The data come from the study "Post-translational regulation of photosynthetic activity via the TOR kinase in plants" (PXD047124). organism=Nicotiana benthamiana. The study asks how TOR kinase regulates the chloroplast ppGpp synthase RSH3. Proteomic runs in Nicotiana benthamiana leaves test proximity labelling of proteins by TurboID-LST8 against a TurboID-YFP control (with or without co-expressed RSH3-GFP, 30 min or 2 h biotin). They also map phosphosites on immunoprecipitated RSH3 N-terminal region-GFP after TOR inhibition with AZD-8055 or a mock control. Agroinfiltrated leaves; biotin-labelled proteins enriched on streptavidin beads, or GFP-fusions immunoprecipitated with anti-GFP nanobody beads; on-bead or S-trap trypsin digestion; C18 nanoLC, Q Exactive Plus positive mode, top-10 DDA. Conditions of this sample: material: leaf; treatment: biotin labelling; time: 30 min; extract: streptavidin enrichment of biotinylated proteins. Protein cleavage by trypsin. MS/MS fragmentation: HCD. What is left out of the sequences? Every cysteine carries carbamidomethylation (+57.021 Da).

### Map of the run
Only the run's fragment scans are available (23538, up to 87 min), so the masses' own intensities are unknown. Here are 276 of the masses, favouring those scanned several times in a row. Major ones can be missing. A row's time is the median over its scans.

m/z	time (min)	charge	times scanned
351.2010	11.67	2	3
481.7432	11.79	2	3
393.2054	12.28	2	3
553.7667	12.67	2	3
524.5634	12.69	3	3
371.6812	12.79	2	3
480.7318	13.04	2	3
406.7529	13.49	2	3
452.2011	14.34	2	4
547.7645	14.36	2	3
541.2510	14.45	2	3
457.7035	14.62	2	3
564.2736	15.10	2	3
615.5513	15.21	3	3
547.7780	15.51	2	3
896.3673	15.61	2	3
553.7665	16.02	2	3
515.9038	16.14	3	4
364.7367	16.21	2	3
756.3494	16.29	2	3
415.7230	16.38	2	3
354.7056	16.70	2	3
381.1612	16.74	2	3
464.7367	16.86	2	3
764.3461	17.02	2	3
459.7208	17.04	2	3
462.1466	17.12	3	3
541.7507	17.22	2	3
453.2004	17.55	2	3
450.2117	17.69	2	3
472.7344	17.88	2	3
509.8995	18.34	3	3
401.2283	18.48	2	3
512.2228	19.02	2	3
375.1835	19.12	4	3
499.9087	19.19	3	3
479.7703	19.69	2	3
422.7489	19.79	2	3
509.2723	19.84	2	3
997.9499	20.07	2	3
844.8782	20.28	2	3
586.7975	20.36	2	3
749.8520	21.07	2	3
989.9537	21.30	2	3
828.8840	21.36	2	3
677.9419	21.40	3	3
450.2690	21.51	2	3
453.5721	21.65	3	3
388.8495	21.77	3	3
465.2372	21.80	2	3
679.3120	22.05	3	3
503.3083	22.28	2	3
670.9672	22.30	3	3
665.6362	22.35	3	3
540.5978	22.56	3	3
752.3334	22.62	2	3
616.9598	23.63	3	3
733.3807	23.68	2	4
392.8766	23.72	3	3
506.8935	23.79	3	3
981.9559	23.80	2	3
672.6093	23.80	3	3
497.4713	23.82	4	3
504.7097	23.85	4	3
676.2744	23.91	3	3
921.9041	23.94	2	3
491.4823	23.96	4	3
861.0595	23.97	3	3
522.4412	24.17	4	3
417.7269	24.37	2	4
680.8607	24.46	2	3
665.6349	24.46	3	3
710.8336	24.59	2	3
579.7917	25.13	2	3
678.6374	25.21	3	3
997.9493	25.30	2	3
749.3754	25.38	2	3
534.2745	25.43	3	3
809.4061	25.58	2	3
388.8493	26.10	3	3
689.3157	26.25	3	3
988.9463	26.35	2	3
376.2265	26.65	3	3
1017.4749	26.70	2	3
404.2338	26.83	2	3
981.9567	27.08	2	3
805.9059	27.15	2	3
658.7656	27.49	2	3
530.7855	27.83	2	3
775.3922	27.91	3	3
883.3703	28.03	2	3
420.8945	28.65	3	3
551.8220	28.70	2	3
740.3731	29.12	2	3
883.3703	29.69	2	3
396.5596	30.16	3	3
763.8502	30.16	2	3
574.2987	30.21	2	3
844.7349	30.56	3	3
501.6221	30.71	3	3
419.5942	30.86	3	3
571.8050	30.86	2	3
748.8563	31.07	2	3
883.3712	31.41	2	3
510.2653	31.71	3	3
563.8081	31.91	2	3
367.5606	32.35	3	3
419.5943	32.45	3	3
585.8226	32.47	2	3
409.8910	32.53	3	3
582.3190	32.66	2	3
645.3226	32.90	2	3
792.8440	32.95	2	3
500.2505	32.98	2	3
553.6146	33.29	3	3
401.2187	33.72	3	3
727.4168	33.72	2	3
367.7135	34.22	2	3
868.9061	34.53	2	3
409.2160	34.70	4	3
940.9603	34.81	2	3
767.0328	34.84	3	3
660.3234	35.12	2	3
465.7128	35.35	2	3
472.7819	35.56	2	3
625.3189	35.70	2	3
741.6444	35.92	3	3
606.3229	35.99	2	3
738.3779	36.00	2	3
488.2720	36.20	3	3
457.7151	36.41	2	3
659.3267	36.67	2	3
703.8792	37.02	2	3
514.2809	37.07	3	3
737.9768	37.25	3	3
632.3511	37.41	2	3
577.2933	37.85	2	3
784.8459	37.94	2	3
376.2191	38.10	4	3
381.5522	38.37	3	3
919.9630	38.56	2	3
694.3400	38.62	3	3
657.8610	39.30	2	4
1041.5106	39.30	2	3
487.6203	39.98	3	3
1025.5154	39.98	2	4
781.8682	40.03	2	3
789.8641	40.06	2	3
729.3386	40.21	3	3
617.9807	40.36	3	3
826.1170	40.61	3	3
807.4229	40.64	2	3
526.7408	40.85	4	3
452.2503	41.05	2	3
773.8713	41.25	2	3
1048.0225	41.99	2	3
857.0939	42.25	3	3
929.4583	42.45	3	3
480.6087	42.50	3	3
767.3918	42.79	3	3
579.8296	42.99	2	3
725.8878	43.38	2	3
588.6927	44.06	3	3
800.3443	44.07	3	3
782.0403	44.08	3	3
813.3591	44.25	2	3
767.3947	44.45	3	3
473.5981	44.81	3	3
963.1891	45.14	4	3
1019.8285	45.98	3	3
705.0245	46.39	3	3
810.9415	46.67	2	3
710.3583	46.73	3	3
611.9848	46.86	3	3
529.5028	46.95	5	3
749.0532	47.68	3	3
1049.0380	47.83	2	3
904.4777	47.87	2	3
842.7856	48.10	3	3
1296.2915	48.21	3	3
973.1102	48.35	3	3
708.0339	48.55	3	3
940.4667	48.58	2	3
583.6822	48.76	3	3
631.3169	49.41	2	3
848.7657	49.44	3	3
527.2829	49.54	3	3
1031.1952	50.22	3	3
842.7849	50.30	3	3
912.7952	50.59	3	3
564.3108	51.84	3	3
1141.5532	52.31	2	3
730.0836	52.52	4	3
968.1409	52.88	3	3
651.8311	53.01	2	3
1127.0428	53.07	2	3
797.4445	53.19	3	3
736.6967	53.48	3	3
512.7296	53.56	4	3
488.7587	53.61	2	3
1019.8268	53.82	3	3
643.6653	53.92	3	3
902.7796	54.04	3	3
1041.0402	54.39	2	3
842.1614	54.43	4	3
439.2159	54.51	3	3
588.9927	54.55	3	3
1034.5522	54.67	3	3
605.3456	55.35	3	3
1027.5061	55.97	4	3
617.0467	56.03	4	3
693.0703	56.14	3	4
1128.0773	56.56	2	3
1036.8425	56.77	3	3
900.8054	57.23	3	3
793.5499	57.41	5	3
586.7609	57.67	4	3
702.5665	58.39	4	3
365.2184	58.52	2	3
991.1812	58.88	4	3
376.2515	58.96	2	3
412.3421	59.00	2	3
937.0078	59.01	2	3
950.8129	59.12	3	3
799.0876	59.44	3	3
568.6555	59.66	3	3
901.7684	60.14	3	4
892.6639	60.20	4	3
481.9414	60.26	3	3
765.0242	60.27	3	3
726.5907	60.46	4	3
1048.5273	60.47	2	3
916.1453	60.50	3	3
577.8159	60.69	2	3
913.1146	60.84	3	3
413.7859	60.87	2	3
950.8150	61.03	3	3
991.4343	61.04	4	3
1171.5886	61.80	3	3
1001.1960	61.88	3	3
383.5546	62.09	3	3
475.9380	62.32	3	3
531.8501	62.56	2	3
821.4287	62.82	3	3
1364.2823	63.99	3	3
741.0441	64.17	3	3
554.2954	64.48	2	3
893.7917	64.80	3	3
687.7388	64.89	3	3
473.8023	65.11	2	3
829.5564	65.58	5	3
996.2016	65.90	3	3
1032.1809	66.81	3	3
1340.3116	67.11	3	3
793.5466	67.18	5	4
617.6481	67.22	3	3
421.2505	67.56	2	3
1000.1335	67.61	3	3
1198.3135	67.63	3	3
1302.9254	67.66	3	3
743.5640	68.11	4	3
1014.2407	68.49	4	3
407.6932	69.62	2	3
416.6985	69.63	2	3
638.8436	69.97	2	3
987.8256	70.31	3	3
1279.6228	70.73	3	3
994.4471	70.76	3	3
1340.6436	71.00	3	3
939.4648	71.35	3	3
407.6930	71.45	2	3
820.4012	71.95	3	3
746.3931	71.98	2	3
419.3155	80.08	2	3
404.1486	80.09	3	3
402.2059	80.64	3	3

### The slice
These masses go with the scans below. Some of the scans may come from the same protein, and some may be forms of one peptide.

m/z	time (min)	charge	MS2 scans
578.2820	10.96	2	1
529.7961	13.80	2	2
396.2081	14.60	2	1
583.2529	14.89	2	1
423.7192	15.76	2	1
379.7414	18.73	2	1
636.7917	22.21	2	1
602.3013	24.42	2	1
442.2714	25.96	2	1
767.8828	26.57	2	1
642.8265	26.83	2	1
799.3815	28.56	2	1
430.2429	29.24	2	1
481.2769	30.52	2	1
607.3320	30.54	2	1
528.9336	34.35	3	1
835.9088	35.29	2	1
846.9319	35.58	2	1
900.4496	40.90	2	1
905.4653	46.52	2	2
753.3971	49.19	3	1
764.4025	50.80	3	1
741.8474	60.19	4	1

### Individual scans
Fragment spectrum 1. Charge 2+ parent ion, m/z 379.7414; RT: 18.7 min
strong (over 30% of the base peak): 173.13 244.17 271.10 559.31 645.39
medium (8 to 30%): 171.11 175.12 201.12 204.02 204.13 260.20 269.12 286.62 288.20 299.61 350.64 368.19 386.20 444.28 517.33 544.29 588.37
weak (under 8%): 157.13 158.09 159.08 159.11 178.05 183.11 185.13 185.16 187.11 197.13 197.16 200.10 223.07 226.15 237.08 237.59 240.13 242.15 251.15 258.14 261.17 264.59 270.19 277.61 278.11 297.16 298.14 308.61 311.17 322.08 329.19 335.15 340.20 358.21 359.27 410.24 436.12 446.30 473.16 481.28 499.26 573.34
Best hit: IGAASVIK [confident]
Peak identities:
645.39: y7+
260.20: y2+
588.37: y6+
171.11: b2+
517.33: y5+
446.30: y4+
240.13: ASV-H2O internal
481.28: b6-H2O+
359.27: y3+
242.15: b3+
258.14: ASV internal
200.10: GAA internal

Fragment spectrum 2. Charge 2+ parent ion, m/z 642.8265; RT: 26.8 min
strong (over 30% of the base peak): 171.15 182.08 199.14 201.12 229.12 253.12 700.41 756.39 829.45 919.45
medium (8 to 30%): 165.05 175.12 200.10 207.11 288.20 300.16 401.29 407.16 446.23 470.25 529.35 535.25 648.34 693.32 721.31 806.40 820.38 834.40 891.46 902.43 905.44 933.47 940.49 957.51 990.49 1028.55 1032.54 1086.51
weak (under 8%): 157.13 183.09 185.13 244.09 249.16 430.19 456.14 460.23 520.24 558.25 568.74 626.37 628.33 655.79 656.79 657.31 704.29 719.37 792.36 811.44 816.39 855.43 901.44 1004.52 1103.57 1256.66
Best hit: no peptide assigned

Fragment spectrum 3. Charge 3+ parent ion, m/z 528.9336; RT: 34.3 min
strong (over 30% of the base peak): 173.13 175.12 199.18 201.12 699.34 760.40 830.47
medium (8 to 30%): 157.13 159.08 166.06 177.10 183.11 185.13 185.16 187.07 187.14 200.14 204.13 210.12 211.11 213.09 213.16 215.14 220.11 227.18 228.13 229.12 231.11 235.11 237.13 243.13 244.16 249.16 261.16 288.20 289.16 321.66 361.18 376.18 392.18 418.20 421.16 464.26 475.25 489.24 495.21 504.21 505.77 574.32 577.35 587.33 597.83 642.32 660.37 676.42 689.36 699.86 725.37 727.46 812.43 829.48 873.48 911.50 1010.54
Best hit: ADGM[Oxidation]IAHLASLAENR [confident]
Peak identities:
175.12: y1+
760.40: y7+
1010.54: y9+
689.36: y6+
489.24: y4+
505.77: y9++
159.08: a2+
873.48: y8+
699.86: y13++
187.07: b2+
597.83: y11++
289.16: y2+
418.20: y3+
504.21: b5+

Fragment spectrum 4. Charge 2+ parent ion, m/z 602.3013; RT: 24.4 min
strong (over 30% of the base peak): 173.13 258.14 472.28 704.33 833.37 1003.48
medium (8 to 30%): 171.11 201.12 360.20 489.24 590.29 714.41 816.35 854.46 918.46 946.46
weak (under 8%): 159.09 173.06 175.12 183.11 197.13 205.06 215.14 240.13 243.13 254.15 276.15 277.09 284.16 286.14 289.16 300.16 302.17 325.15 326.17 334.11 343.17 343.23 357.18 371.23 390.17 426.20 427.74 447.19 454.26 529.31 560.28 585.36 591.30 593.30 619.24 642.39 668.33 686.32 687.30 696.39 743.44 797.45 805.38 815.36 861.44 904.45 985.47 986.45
Best hit: GDLGM[Oxidation]EIPVEK [confident]
Peak identities:
472.28: y4+
258.14: a3+
918.46: y8+
714.41: y6+
854.46: y8-CH4SO+
276.15: y2+
585.36: y5+
861.44: y7+
326.17: PVE internal
334.11: GM[Oxidation]E internal
447.19: LGM[Oxidation]E internal
286.14: b3+
668.33: b7-CH4SO+
619.24: b6+
343.17: b4+
454.26: y4-H2O+
390.17: M[Oxidation]EI internal
593.30: precursor-H2O++
325.15: b4-H2O+
696.39: y6-H2O+
426.20: b5-CH4SO+
173.06: b2+

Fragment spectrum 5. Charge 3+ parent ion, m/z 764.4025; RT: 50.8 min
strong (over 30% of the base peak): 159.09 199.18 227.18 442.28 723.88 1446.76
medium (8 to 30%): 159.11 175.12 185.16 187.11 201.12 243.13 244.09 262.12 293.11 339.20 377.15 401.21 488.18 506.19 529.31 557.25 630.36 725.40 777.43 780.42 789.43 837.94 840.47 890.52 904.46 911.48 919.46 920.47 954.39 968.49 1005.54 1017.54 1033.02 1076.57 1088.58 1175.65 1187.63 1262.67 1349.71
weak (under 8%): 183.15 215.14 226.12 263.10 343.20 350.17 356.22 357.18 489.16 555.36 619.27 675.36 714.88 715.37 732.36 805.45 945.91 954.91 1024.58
Best hit: ILENFDIPSSVADLFTKPER [possible] or ILENFDLPSSVADLFTKPER [possible]
The I/L forms fit the peaks equally well.
Peak identities, taking the likeliest candidate:
723.88: y13++
1446.76: y13+
199.18: a2+
227.18: b2+
1076.57: y9+
401.21: y3+
780.42: y14++
777.43: y6+
890.52: y7+
837.94: y15++
1005.54: y8+
630.36: y5+
377.15: NFD internal
262.12: NF internal
175.12: y1+
1349.71: y12+
244.09: EN internal
911.48: y16++
968.49: y17++
1033.02: y18++
243.13: LE internal
557.25: PSSVAD internal
1262.67: y11+
1175.65: y10+
529.31: y4+
506.19: ENFD internal
215.14: LE-CO internal
715.37: y13-NH3++
732.36: b6+
263.10: FD internal
714.88: y13-H2O++
356.22: b3+
675.36: y12++
357.18: LEN internal
Likely also present: SVYEPLQTGLIAIDSM[Oxidation]IPIGR (3+), giving b2+ 187.11, b3+ 350.17, y4+ 442.28, y5+ 555.36, y7+ 789.43, y8+ 904.46, y9+ 1017.54, y10+ 1088.58

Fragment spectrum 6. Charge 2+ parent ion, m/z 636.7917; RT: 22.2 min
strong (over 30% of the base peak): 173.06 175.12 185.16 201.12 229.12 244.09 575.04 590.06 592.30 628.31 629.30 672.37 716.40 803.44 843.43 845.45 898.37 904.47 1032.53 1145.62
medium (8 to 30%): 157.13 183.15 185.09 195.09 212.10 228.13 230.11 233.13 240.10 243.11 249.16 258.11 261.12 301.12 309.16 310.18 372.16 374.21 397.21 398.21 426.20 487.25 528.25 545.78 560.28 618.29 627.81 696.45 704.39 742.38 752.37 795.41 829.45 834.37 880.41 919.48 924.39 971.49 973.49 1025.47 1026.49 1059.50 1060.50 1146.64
Best hit: GDEQTITMSYK [confident]
Peak identities:
843.43: y7+
629.30: y5+
173.06: b2+
742.38: y6+
397.21: y3+
310.18: y2+
971.49: y8+
528.25: y4+

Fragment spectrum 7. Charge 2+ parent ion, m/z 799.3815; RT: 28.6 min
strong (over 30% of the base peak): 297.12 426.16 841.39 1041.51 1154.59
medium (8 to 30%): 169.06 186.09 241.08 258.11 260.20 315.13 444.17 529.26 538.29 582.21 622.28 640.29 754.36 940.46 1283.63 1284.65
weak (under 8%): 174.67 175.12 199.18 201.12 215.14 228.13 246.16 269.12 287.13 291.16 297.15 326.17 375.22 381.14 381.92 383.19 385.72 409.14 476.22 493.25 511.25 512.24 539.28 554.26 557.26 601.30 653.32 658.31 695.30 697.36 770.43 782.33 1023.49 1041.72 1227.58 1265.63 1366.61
Best hit: EGQEITVSTDYDLK [confident]
Peak identities:
1041.51: y9+
841.39: y7+
297.12: b3-H2O+
426.16: b4-H2O+
1154.59: y10+
940.46: y8+
444.17: b4+
315.13: b3+
1283.63: y11+
186.09: GQ internal
258.11: QE internal
754.36: y6+
260.20: y2+
538.29: y4+
169.06: b2-H2O+
640.29: b6-H2O+
529.26: a5+
375.22: y3+
557.26: b5+
215.14: IT internal
653.32: y5+
201.12: TV internal
658.31: b6+
1265.63: y11-H2O+
1023.49: y9-H2O+
697.36: y12-H2O++
287.13: a3+

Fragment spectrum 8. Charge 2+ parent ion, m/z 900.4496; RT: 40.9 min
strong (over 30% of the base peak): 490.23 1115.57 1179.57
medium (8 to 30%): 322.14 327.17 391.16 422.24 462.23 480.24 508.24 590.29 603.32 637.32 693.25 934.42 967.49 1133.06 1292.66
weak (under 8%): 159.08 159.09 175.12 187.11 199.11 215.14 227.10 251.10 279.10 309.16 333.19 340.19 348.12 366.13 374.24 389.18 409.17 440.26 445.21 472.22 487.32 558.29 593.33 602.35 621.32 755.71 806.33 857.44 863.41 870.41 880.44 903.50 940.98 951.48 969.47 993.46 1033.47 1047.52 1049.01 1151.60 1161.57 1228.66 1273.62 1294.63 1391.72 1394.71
Best hit: TGYSVIPDAM[Oxidation]FDIQVK [confident]
Peak identities:
1179.57: y10+
1115.57: y10-CH4SO+
490.23: b5-H2O+
391.16: b4-H2O+
1292.66: y11+
508.24: b5+
480.24: a5+
590.29: y10++
322.14: b3+
603.32: b6-H2O+
693.25: PDAM[Oxidation]FD internal
967.49: y8+
487.32: y4+
409.17: b4+
1228.66: y11-CH4SO+
1033.47: b10-H2O+
593.33: a6+
558.29: y10-CH4SO++
621.32: b6+
1391.72: y12+
374.24: y3+
251.10: YS internal
187.11: SV internal
903.50: y8-CH4SO+
159.08: b2+
602.35: y5+
Likely also present: YDSAPATDGSGTALGWTVAWKNNYR (3+), giving y1+ 175.12, b2+ 279.10, b3+ 366.13, y6+ 880.44, y7+ 951.48, y9+ 1151.60

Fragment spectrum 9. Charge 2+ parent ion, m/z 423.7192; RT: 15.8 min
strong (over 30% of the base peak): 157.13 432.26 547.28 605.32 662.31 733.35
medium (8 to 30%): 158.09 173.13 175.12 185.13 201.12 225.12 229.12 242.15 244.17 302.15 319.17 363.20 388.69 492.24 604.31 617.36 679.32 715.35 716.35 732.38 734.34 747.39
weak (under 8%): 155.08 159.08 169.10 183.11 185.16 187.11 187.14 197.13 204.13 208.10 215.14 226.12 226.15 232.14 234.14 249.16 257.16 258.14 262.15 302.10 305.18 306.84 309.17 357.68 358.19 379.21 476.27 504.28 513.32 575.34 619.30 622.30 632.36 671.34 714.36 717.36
Best hit: LADDLSGR [confident]
Peak identities:
662.31: y6+
733.35: y7+
157.13: a2+
432.26: y4+
547.28: y5+
185.13: b2+
201.12: LS internal
175.12: y1+
319.17: y3+
229.12: DL internal
173.13: LS-CO internal
158.09: y1-NH3+
302.15: y3-NH3+
183.11: LS-H2O internal
258.14: LSG internal
302.10: ADD internal
232.14: y2+

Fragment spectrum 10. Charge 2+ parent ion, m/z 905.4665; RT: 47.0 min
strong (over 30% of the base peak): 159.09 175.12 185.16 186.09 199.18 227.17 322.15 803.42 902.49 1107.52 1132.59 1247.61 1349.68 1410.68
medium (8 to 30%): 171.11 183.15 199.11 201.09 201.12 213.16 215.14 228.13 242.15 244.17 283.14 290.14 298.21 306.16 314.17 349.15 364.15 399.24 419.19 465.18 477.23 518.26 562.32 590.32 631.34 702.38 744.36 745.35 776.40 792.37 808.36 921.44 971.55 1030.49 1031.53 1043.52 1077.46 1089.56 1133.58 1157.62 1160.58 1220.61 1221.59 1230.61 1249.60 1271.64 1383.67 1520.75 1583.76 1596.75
Best hit: LVWYDTEVTAIVEDR at M+1 [probable]
Peak identities:
159.09: imm(W)
1247.61: y11+
1410.68: y12+
1107.52: b9+
803.42: y7+
902.49: y8+
185.16: a2+
175.12: y1+
1132.59: y10+
1596.75: y13+
399.24: b3+
1031.53: y9+
702.38: y6+
213.16: b2+
518.26: y4+
465.18: WYD internal
419.19: y3+
290.14: y2+
201.12: VT internal
1160.58: b10-H2O+
631.34: y5+

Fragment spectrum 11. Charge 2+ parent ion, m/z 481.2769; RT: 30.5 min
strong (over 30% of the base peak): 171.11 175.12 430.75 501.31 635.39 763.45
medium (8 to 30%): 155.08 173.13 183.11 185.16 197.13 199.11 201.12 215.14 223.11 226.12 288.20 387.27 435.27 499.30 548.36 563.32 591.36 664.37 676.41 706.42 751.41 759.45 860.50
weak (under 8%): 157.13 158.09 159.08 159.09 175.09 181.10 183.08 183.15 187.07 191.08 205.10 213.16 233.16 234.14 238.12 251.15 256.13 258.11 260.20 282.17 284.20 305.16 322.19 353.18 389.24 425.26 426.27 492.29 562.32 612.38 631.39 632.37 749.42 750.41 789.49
Best hit: TPGASIIFR [confident]
Peak identities:
763.45: y7+
430.75: y8++
175.12: y1+
171.11: a2+
635.39: y5+
706.42: y6+
860.50: y8+
183.11: SI-H2O internal
155.08: PG internal
435.27: y3+
199.11: b2+
173.13: SI-CO internal
226.12: PGA internal
201.12: SI internal
548.36: y4+
256.13: b3+
322.19: y2+
238.12: b3-H2O+
159.08: AS internal
158.09: y1-NH3+
181.10: b2-H2O+
305.16: y2-NH3+

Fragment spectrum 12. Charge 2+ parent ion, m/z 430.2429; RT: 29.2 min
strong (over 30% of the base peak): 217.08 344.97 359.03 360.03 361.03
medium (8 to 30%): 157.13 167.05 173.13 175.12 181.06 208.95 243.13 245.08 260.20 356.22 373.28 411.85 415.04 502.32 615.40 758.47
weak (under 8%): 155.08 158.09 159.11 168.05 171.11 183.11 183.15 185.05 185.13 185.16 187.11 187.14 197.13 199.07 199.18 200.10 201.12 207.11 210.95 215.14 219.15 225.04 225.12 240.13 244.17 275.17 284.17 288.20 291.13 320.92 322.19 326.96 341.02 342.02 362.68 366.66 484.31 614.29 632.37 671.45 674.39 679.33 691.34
Best hit: DELEILK [likely]
Peak identities:
217.08: a2+
615.40: y5+
260.20: y2+
245.08: b2+
502.32: y4+
373.28: y3+
484.31: y4-H2O+

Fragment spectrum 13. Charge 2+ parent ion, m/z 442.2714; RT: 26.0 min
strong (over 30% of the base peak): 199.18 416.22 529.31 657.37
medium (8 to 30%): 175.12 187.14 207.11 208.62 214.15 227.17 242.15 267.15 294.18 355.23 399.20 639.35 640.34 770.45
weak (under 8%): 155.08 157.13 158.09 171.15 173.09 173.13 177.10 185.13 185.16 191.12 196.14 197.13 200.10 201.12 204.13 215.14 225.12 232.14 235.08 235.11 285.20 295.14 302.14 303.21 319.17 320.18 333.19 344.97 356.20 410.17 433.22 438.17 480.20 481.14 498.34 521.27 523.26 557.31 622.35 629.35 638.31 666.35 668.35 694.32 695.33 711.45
Best hit: LLQIPGSR [confident]
Peak identities:
416.22: y4+
657.37: y6+
199.18: a2+
529.31: y5+
355.23: b3+
175.12: y1+
227.17: b2+
242.15: LQ internal
399.20: y4-NH3+
640.34: y6-NH3+
214.15: LQ-CO internal
208.62: y4++
770.45: y7+
639.35: y6-H2O+
320.18: y6-H2O++
319.17: y3+
158.09: y1-NH3+
155.08: PG internal
200.10: y4-NH3++
302.14: y3-NH3+

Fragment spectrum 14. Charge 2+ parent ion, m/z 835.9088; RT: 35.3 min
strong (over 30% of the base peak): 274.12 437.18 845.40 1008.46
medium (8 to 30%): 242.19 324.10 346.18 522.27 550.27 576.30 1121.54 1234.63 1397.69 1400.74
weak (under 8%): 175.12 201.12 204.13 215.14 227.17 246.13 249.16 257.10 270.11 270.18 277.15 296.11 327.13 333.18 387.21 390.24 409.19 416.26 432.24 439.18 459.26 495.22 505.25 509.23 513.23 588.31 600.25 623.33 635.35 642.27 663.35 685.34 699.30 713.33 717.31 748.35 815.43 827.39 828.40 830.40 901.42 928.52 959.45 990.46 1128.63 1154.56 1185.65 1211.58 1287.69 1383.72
Best hit: ICYILYPGDGSVEGK [confident]
Peak identities:
845.40: y9+
437.18: b3+
1008.46: y10+
274.12: b2+
1121.54: y11+
550.27: b4+
576.30: y6+
1234.63: y12+
1397.69: y13+
324.10: CY internal
522.27: a4+
827.39: precursor-NH3++
277.15: YI internal
390.24: YIL internal
748.35: y8+
246.13: a2+
249.16: YI-CO internal
333.18: y3+
227.17: IL internal
204.13: y2+
663.35: b5+
990.46: y10-H2O+
296.11: CY-CO internal
270.11: PGD internal
432.24: y4+
409.19: a3+
513.23: PGDGSV internal
327.13: PGDG internal
635.35: a5+

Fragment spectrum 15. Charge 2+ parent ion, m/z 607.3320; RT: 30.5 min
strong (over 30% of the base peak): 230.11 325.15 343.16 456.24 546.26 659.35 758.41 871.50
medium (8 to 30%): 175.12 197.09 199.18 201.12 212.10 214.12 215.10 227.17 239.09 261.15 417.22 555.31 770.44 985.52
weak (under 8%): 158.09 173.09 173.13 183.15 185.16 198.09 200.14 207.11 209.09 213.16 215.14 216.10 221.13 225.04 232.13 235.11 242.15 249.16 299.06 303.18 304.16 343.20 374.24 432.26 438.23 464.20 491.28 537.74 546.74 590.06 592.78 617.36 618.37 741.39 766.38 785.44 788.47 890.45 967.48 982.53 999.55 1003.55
Best hit: [Acetyl]-ATQLVIENQR [confident]
Peak identities:
758.41: y6+
659.35: y5+
871.50: y7+
343.16: b3+
325.15: b3-H2O+
230.11: TQ internal
546.26: y4+
456.24: b4+
212.10: TQ-H2O internal
175.12: y1+
417.22: y3+
215.10: b2+
197.09: b2-H2O+
555.31: b5+
999.55: y8+
185.16: LV-CO internal
982.53: y8-NH3+
303.18: y2+
242.15: QL internal
491.28: y8-H2O++
438.23: b4-H2O+
343.20: TQL internal
213.16: LV internal
741.39: y6-NH3+
158.09: y1-NH3+

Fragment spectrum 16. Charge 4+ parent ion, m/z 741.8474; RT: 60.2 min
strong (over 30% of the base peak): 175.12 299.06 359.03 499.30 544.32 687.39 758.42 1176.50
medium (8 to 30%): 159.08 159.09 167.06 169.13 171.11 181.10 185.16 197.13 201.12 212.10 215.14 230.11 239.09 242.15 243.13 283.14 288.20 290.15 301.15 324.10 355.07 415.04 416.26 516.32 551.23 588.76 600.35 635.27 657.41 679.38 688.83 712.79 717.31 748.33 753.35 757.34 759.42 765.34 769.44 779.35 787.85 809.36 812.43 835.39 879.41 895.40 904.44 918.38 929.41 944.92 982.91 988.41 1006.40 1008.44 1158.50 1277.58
Best hit: none found

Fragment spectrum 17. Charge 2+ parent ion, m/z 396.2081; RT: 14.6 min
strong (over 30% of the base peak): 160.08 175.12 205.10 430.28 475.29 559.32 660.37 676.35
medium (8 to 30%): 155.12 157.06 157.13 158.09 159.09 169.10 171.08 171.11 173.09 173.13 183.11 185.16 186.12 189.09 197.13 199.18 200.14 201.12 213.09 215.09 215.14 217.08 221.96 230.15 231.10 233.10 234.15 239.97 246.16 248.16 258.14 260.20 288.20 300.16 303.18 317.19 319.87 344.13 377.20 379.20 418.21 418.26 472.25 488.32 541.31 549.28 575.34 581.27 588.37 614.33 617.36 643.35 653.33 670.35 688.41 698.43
Best hit: MTELAAR [confident]
Peak identities:
660.37: y6+
559.32: y5+
175.12: y1+
430.28: y4+
205.10: a2+
317.19: y3+
158.09: y1-NH3+
215.09: b2-H2O+
541.31: y5-H2O+
246.16: y2+
300.16: y3-NH3+
344.13: b3-H2O+
233.10: b2+

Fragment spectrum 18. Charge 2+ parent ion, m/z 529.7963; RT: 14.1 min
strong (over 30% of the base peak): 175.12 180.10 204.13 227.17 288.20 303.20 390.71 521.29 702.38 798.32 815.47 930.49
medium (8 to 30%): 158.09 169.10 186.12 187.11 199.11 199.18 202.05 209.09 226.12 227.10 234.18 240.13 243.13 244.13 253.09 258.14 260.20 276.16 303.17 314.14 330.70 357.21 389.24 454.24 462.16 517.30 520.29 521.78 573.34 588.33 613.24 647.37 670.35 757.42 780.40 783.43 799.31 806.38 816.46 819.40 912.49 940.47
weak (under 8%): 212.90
Best hit: KDINAQLEK [confident]
Peak identities:
930.49: y8+
815.47: y7+
521.29: precursor-NH3++
702.38: y6+
258.14: y2-H2O+
276.16: y2+
244.13: b2+
389.24: y3+
588.33: y5+
227.10: b2-NH3+
357.21: b3+
670.35: b6+
314.14: NAQ internal
783.43: b7+
912.49: b8+
517.30: y4+
226.12: b2-H2O+
454.24: b4-NH3+

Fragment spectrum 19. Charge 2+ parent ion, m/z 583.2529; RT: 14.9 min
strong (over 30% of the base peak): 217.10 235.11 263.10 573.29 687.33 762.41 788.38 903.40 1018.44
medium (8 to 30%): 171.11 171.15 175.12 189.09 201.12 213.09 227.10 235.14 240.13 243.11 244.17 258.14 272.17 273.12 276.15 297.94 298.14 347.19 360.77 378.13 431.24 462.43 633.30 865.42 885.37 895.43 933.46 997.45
Best hit: FDDTNPEAEK [confident]
Peak identities:
573.29: y5+
903.40: y8+
1018.44: y9+
235.11: a2+
788.38: y7+
687.33: y6+
263.10: b2+
347.19: y3+
378.13: b3+
298.14: PEA internal
227.10: PE internal
258.14: y2-H2O+
276.15: y2+

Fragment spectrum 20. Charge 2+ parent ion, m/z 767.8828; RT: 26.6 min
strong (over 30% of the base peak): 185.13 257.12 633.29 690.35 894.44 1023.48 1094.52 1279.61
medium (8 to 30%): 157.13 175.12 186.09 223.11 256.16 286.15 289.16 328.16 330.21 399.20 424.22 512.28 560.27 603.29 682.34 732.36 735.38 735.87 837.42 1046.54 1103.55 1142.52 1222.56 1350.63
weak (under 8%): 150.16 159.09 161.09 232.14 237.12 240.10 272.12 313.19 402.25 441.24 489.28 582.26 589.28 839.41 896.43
Best hit: ALAGQAEGFGGSSIGGR [confident]
Peak identities:
894.44: y10+
1094.52: y12+
1023.48: y11+
690.35: y8+
1279.61: y14+
185.13: b2+
257.12: AGQ internal
175.12: y1+
837.42: y9+
157.13: a2+
1350.63: y15+
289.16: y3+
186.09: GQ internal
256.16: b3+
328.16: AGQA internal
1222.56: y13+
732.36: y16++
512.28: b6+
424.22: b5-NH3+
402.25: y4+
313.19: b4+
441.24: b5+
489.28: y5+
232.14: y2+

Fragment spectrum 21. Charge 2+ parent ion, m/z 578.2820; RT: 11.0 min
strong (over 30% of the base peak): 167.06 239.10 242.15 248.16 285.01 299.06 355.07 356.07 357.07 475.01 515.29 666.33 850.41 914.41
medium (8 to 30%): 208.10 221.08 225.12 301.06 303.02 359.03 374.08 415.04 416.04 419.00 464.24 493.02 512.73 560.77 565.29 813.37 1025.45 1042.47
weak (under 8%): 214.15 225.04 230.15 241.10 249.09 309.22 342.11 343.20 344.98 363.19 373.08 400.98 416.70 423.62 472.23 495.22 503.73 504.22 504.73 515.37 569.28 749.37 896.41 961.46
Best hit: IQTM[Oxidation]TTTDTK [confident]
Peak identities:
914.41: y8+
850.41: y8-CH4SO+
242.15: b2+
248.16: y2+
666.33: y6+
512.73: y9-H2O++
225.12: b2-NH3+
813.37: y7+
1025.45: y9-NH3+
565.29: y5+
464.24: y4+
1042.47: y9+
363.19: y3+
896.41: y8-H2O+
569.28: precursor-H2O++
749.37: y7-CH4SO+
214.15: a2+
343.20: b3+
230.15: y2-H2O+

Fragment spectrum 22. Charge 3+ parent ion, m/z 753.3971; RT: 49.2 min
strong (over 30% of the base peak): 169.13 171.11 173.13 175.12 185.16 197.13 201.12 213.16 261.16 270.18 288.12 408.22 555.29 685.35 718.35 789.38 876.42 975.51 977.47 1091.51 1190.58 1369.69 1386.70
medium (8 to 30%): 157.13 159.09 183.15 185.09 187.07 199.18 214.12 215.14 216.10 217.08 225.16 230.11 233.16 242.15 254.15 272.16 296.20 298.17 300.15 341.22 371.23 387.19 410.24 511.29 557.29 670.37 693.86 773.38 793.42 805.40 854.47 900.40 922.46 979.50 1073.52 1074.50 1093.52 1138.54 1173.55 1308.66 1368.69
Best hit: GIVTDAITTPVVNTSAYFFNK [confident]
Peak identities:
171.11: b2+
876.42: y7+
197.13: PV internal
1091.51: y9+
201.12: VT internal
1386.70: y12+
718.35: y5+
173.13: VT-CO internal
261.16: y2+
977.47: y8+
1190.58: y10+
169.13: PV-CO internal
408.22: y3+
555.29: y4+
789.38: y6+
1369.69: y12-NH3+
270.18: b3+
185.16: IV-CO internal
213.16: IV internal
685.35: y12-NH3++
187.07: DA internal
300.15: DAI internal
371.23: b4+
296.20: PVV internal
410.24: PVVN internal
1368.69: y12-H2O+
557.29: b6+
1074.50: y9-NH3+
214.12: VN internal
387.19: VTDA internal
693.86: y12++
1073.52: y9-H2O+
215.14: IT internal
298.17: TPV internal
1173.55: y10-NH3+
854.47: b9-H2O+
511.29: PVVNT internal
216.10: NT internal
670.37: b7+
217.08: TD internal

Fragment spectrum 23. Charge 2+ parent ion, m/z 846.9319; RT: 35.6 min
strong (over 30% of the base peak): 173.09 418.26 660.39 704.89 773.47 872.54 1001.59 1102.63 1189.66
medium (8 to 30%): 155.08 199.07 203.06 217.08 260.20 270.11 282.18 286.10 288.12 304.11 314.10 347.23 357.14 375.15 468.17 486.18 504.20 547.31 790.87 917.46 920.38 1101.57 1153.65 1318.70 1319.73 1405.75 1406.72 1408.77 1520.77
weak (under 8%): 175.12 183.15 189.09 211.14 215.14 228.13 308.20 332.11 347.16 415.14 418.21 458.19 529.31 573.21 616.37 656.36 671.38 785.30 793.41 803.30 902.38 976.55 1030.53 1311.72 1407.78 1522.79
Best hit: ATDSESTEVILEASLK [confident]
Peak identities:
1189.66: y11+
773.47: y7+
660.39: y6+
1102.63: y10+
1001.59: y9+
872.54: y8+
418.26: y4+
173.09: b2+
547.31: y5+
270.11: b3-H2O+
486.18: b5-H2O+
1318.70: y12+
1405.75: y13+
375.15: b4+
217.08: TD internal
1520.77: y14+
288.12: b3+
347.23: y3+
304.11: TDS internal
155.08: b2-H2O+
357.14: b4-H2O+
203.06: DS internal
286.10: TDS-H2O internal
199.07: TD-H2O internal
314.10: DSE-H2O internal
504.20: b5+
260.20: y2+
920.38: b9+
902.38: b9-H2O+
332.11: DSE internal
189.09: ST internal
573.21: b6-H2O+
803.30: b8-H2O+
347.16: a4+

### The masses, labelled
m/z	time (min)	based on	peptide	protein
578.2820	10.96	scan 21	IQTM[Oxidation]TTTDTK	4-hydroxy-3-methylbut-2-en-1-yl diphosphate synthase (ferredoxin), chloroplastic (A0A1S4ADE2)
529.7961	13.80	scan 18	KDINAQLEK	a variant or close relative of 60S ribosomal protein L3 (A0A1U7XIX1)
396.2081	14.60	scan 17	MTELAAR	Delta-1-pyrroline-5-carboxylate dehydrogenase 12A1, mitochondrial (A0A1U7W7J9)
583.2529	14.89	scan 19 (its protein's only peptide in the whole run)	FDDTNPEAEK	glutamine--tRNA ligase (A0A1U7YGK9) (rests on one peptide)
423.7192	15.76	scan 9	LADDLSGR	Delta-1-pyrroline-5-carboxylate dehydrogenase 12A1, mitochondrial (A0A1U7W7J9)
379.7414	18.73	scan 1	IGAASVIK	Pyruvate kinase (A0A1U7WKB6)
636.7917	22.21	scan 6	GDEQTITMSYK	Pyruvate kinase (A0A1U7WKB6)
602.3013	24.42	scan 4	GDLGM[Oxidation]EIPVEK	Pyruvate kinase (A0A1U7WKB6)
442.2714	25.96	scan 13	LLQIPGSR	Delta-1-pyrroline-5-carboxylate dehydrogenase 12A1, mitochondrial (A0A1U7W7J9)
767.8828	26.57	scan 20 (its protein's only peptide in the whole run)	ALAGQAEGFGGSSIGGR	Pectate lyase (A0A1U7Y5B6) (rests on one peptide)
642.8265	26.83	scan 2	no label	-
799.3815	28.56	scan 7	EGQEITVSTDYDLK	Pyruvate kinase (A0A1U7WKB6)
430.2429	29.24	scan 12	DELEILK (uncertain)	4-hydroxy-3-methylbut-2-en-1-yl diphosphate synthase (ferredoxin), chloroplastic (A0A1S4ADE2), if the peptide is right
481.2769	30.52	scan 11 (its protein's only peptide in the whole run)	TPGASIIFR	Acetylajmalan esterase-like (A0A1U7WY77) (rests on one peptide)
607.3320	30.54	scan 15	[Acetyl]-ATQLVIENQR	a variant or close relative of Uncharacterized protein LOC107827263 (A0A1S4D8Y5)
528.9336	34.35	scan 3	ADGM[Oxidation]IAHLASLAENR	Magnesium protoporphyrin IX methyltransferase, chloroplastic (A0A1U7WG90)
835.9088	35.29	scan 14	ICYILYPGDGSVEGK	Alpha-1,4 glucan phosphorylase (A0A1S4C3K0)
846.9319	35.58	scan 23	ATDSESTEVILEASLK	Pyruvate kinase (A0A1U7WKB6)
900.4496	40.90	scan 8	TGYSVIPDAM[Oxidation]FDIQVK	Alpha-1,4 glucan phosphorylase (A0A1S4C3K0)
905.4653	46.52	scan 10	LVWYDTEVTAIVEDR at M+1	Uncharacterized protein LOC107827263 (A0A1S4D8Y5)
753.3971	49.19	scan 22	GIVTDAITTPVVNTSAYFFNK	CGS1
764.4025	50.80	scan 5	ILENFDIPSSVADLFTKPER (I or L uncertain)	Alpha-1,4 glucan phosphorylase (A0A1S4C3K0)
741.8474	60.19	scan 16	no label	-

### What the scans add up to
- Scans 1, 4, 6, 7 and 23: 5 peptides of Pyruvate kinase (LOC104225052, A0A1U7WKB6, Nicotiana sylvestris). These scans cover residues 105-129, 265-275, 463-478 and 498-505 of its 510 residues.
- Scans 5, 8 and 14: 3 peptides of Alpha-1,4 glucan phosphorylase (LOC107814807, A0A1S4C3K0, Nicotiana tabacum). These scans cover residues 372-386, 527-546 and 726-741 of its 1011 residues.
- Scans 9, 13 and 17: 3 peptides of Delta-1-pyrroline-5-carboxylate dehydrogenase 12A1, mitochondrial (LOC104221295, A0A1U7W7J9, Nicotiana sylvestris). These scans cover residues 284-291, 351-357 and 383-390 of its 549 residues.
- Scans 10 and 15: 2 peptides of Uncharacterized protein LOC107827263 (LOC107827263, A0A1S4D8Y5, Nicotiana tabacum) or of its close relatives.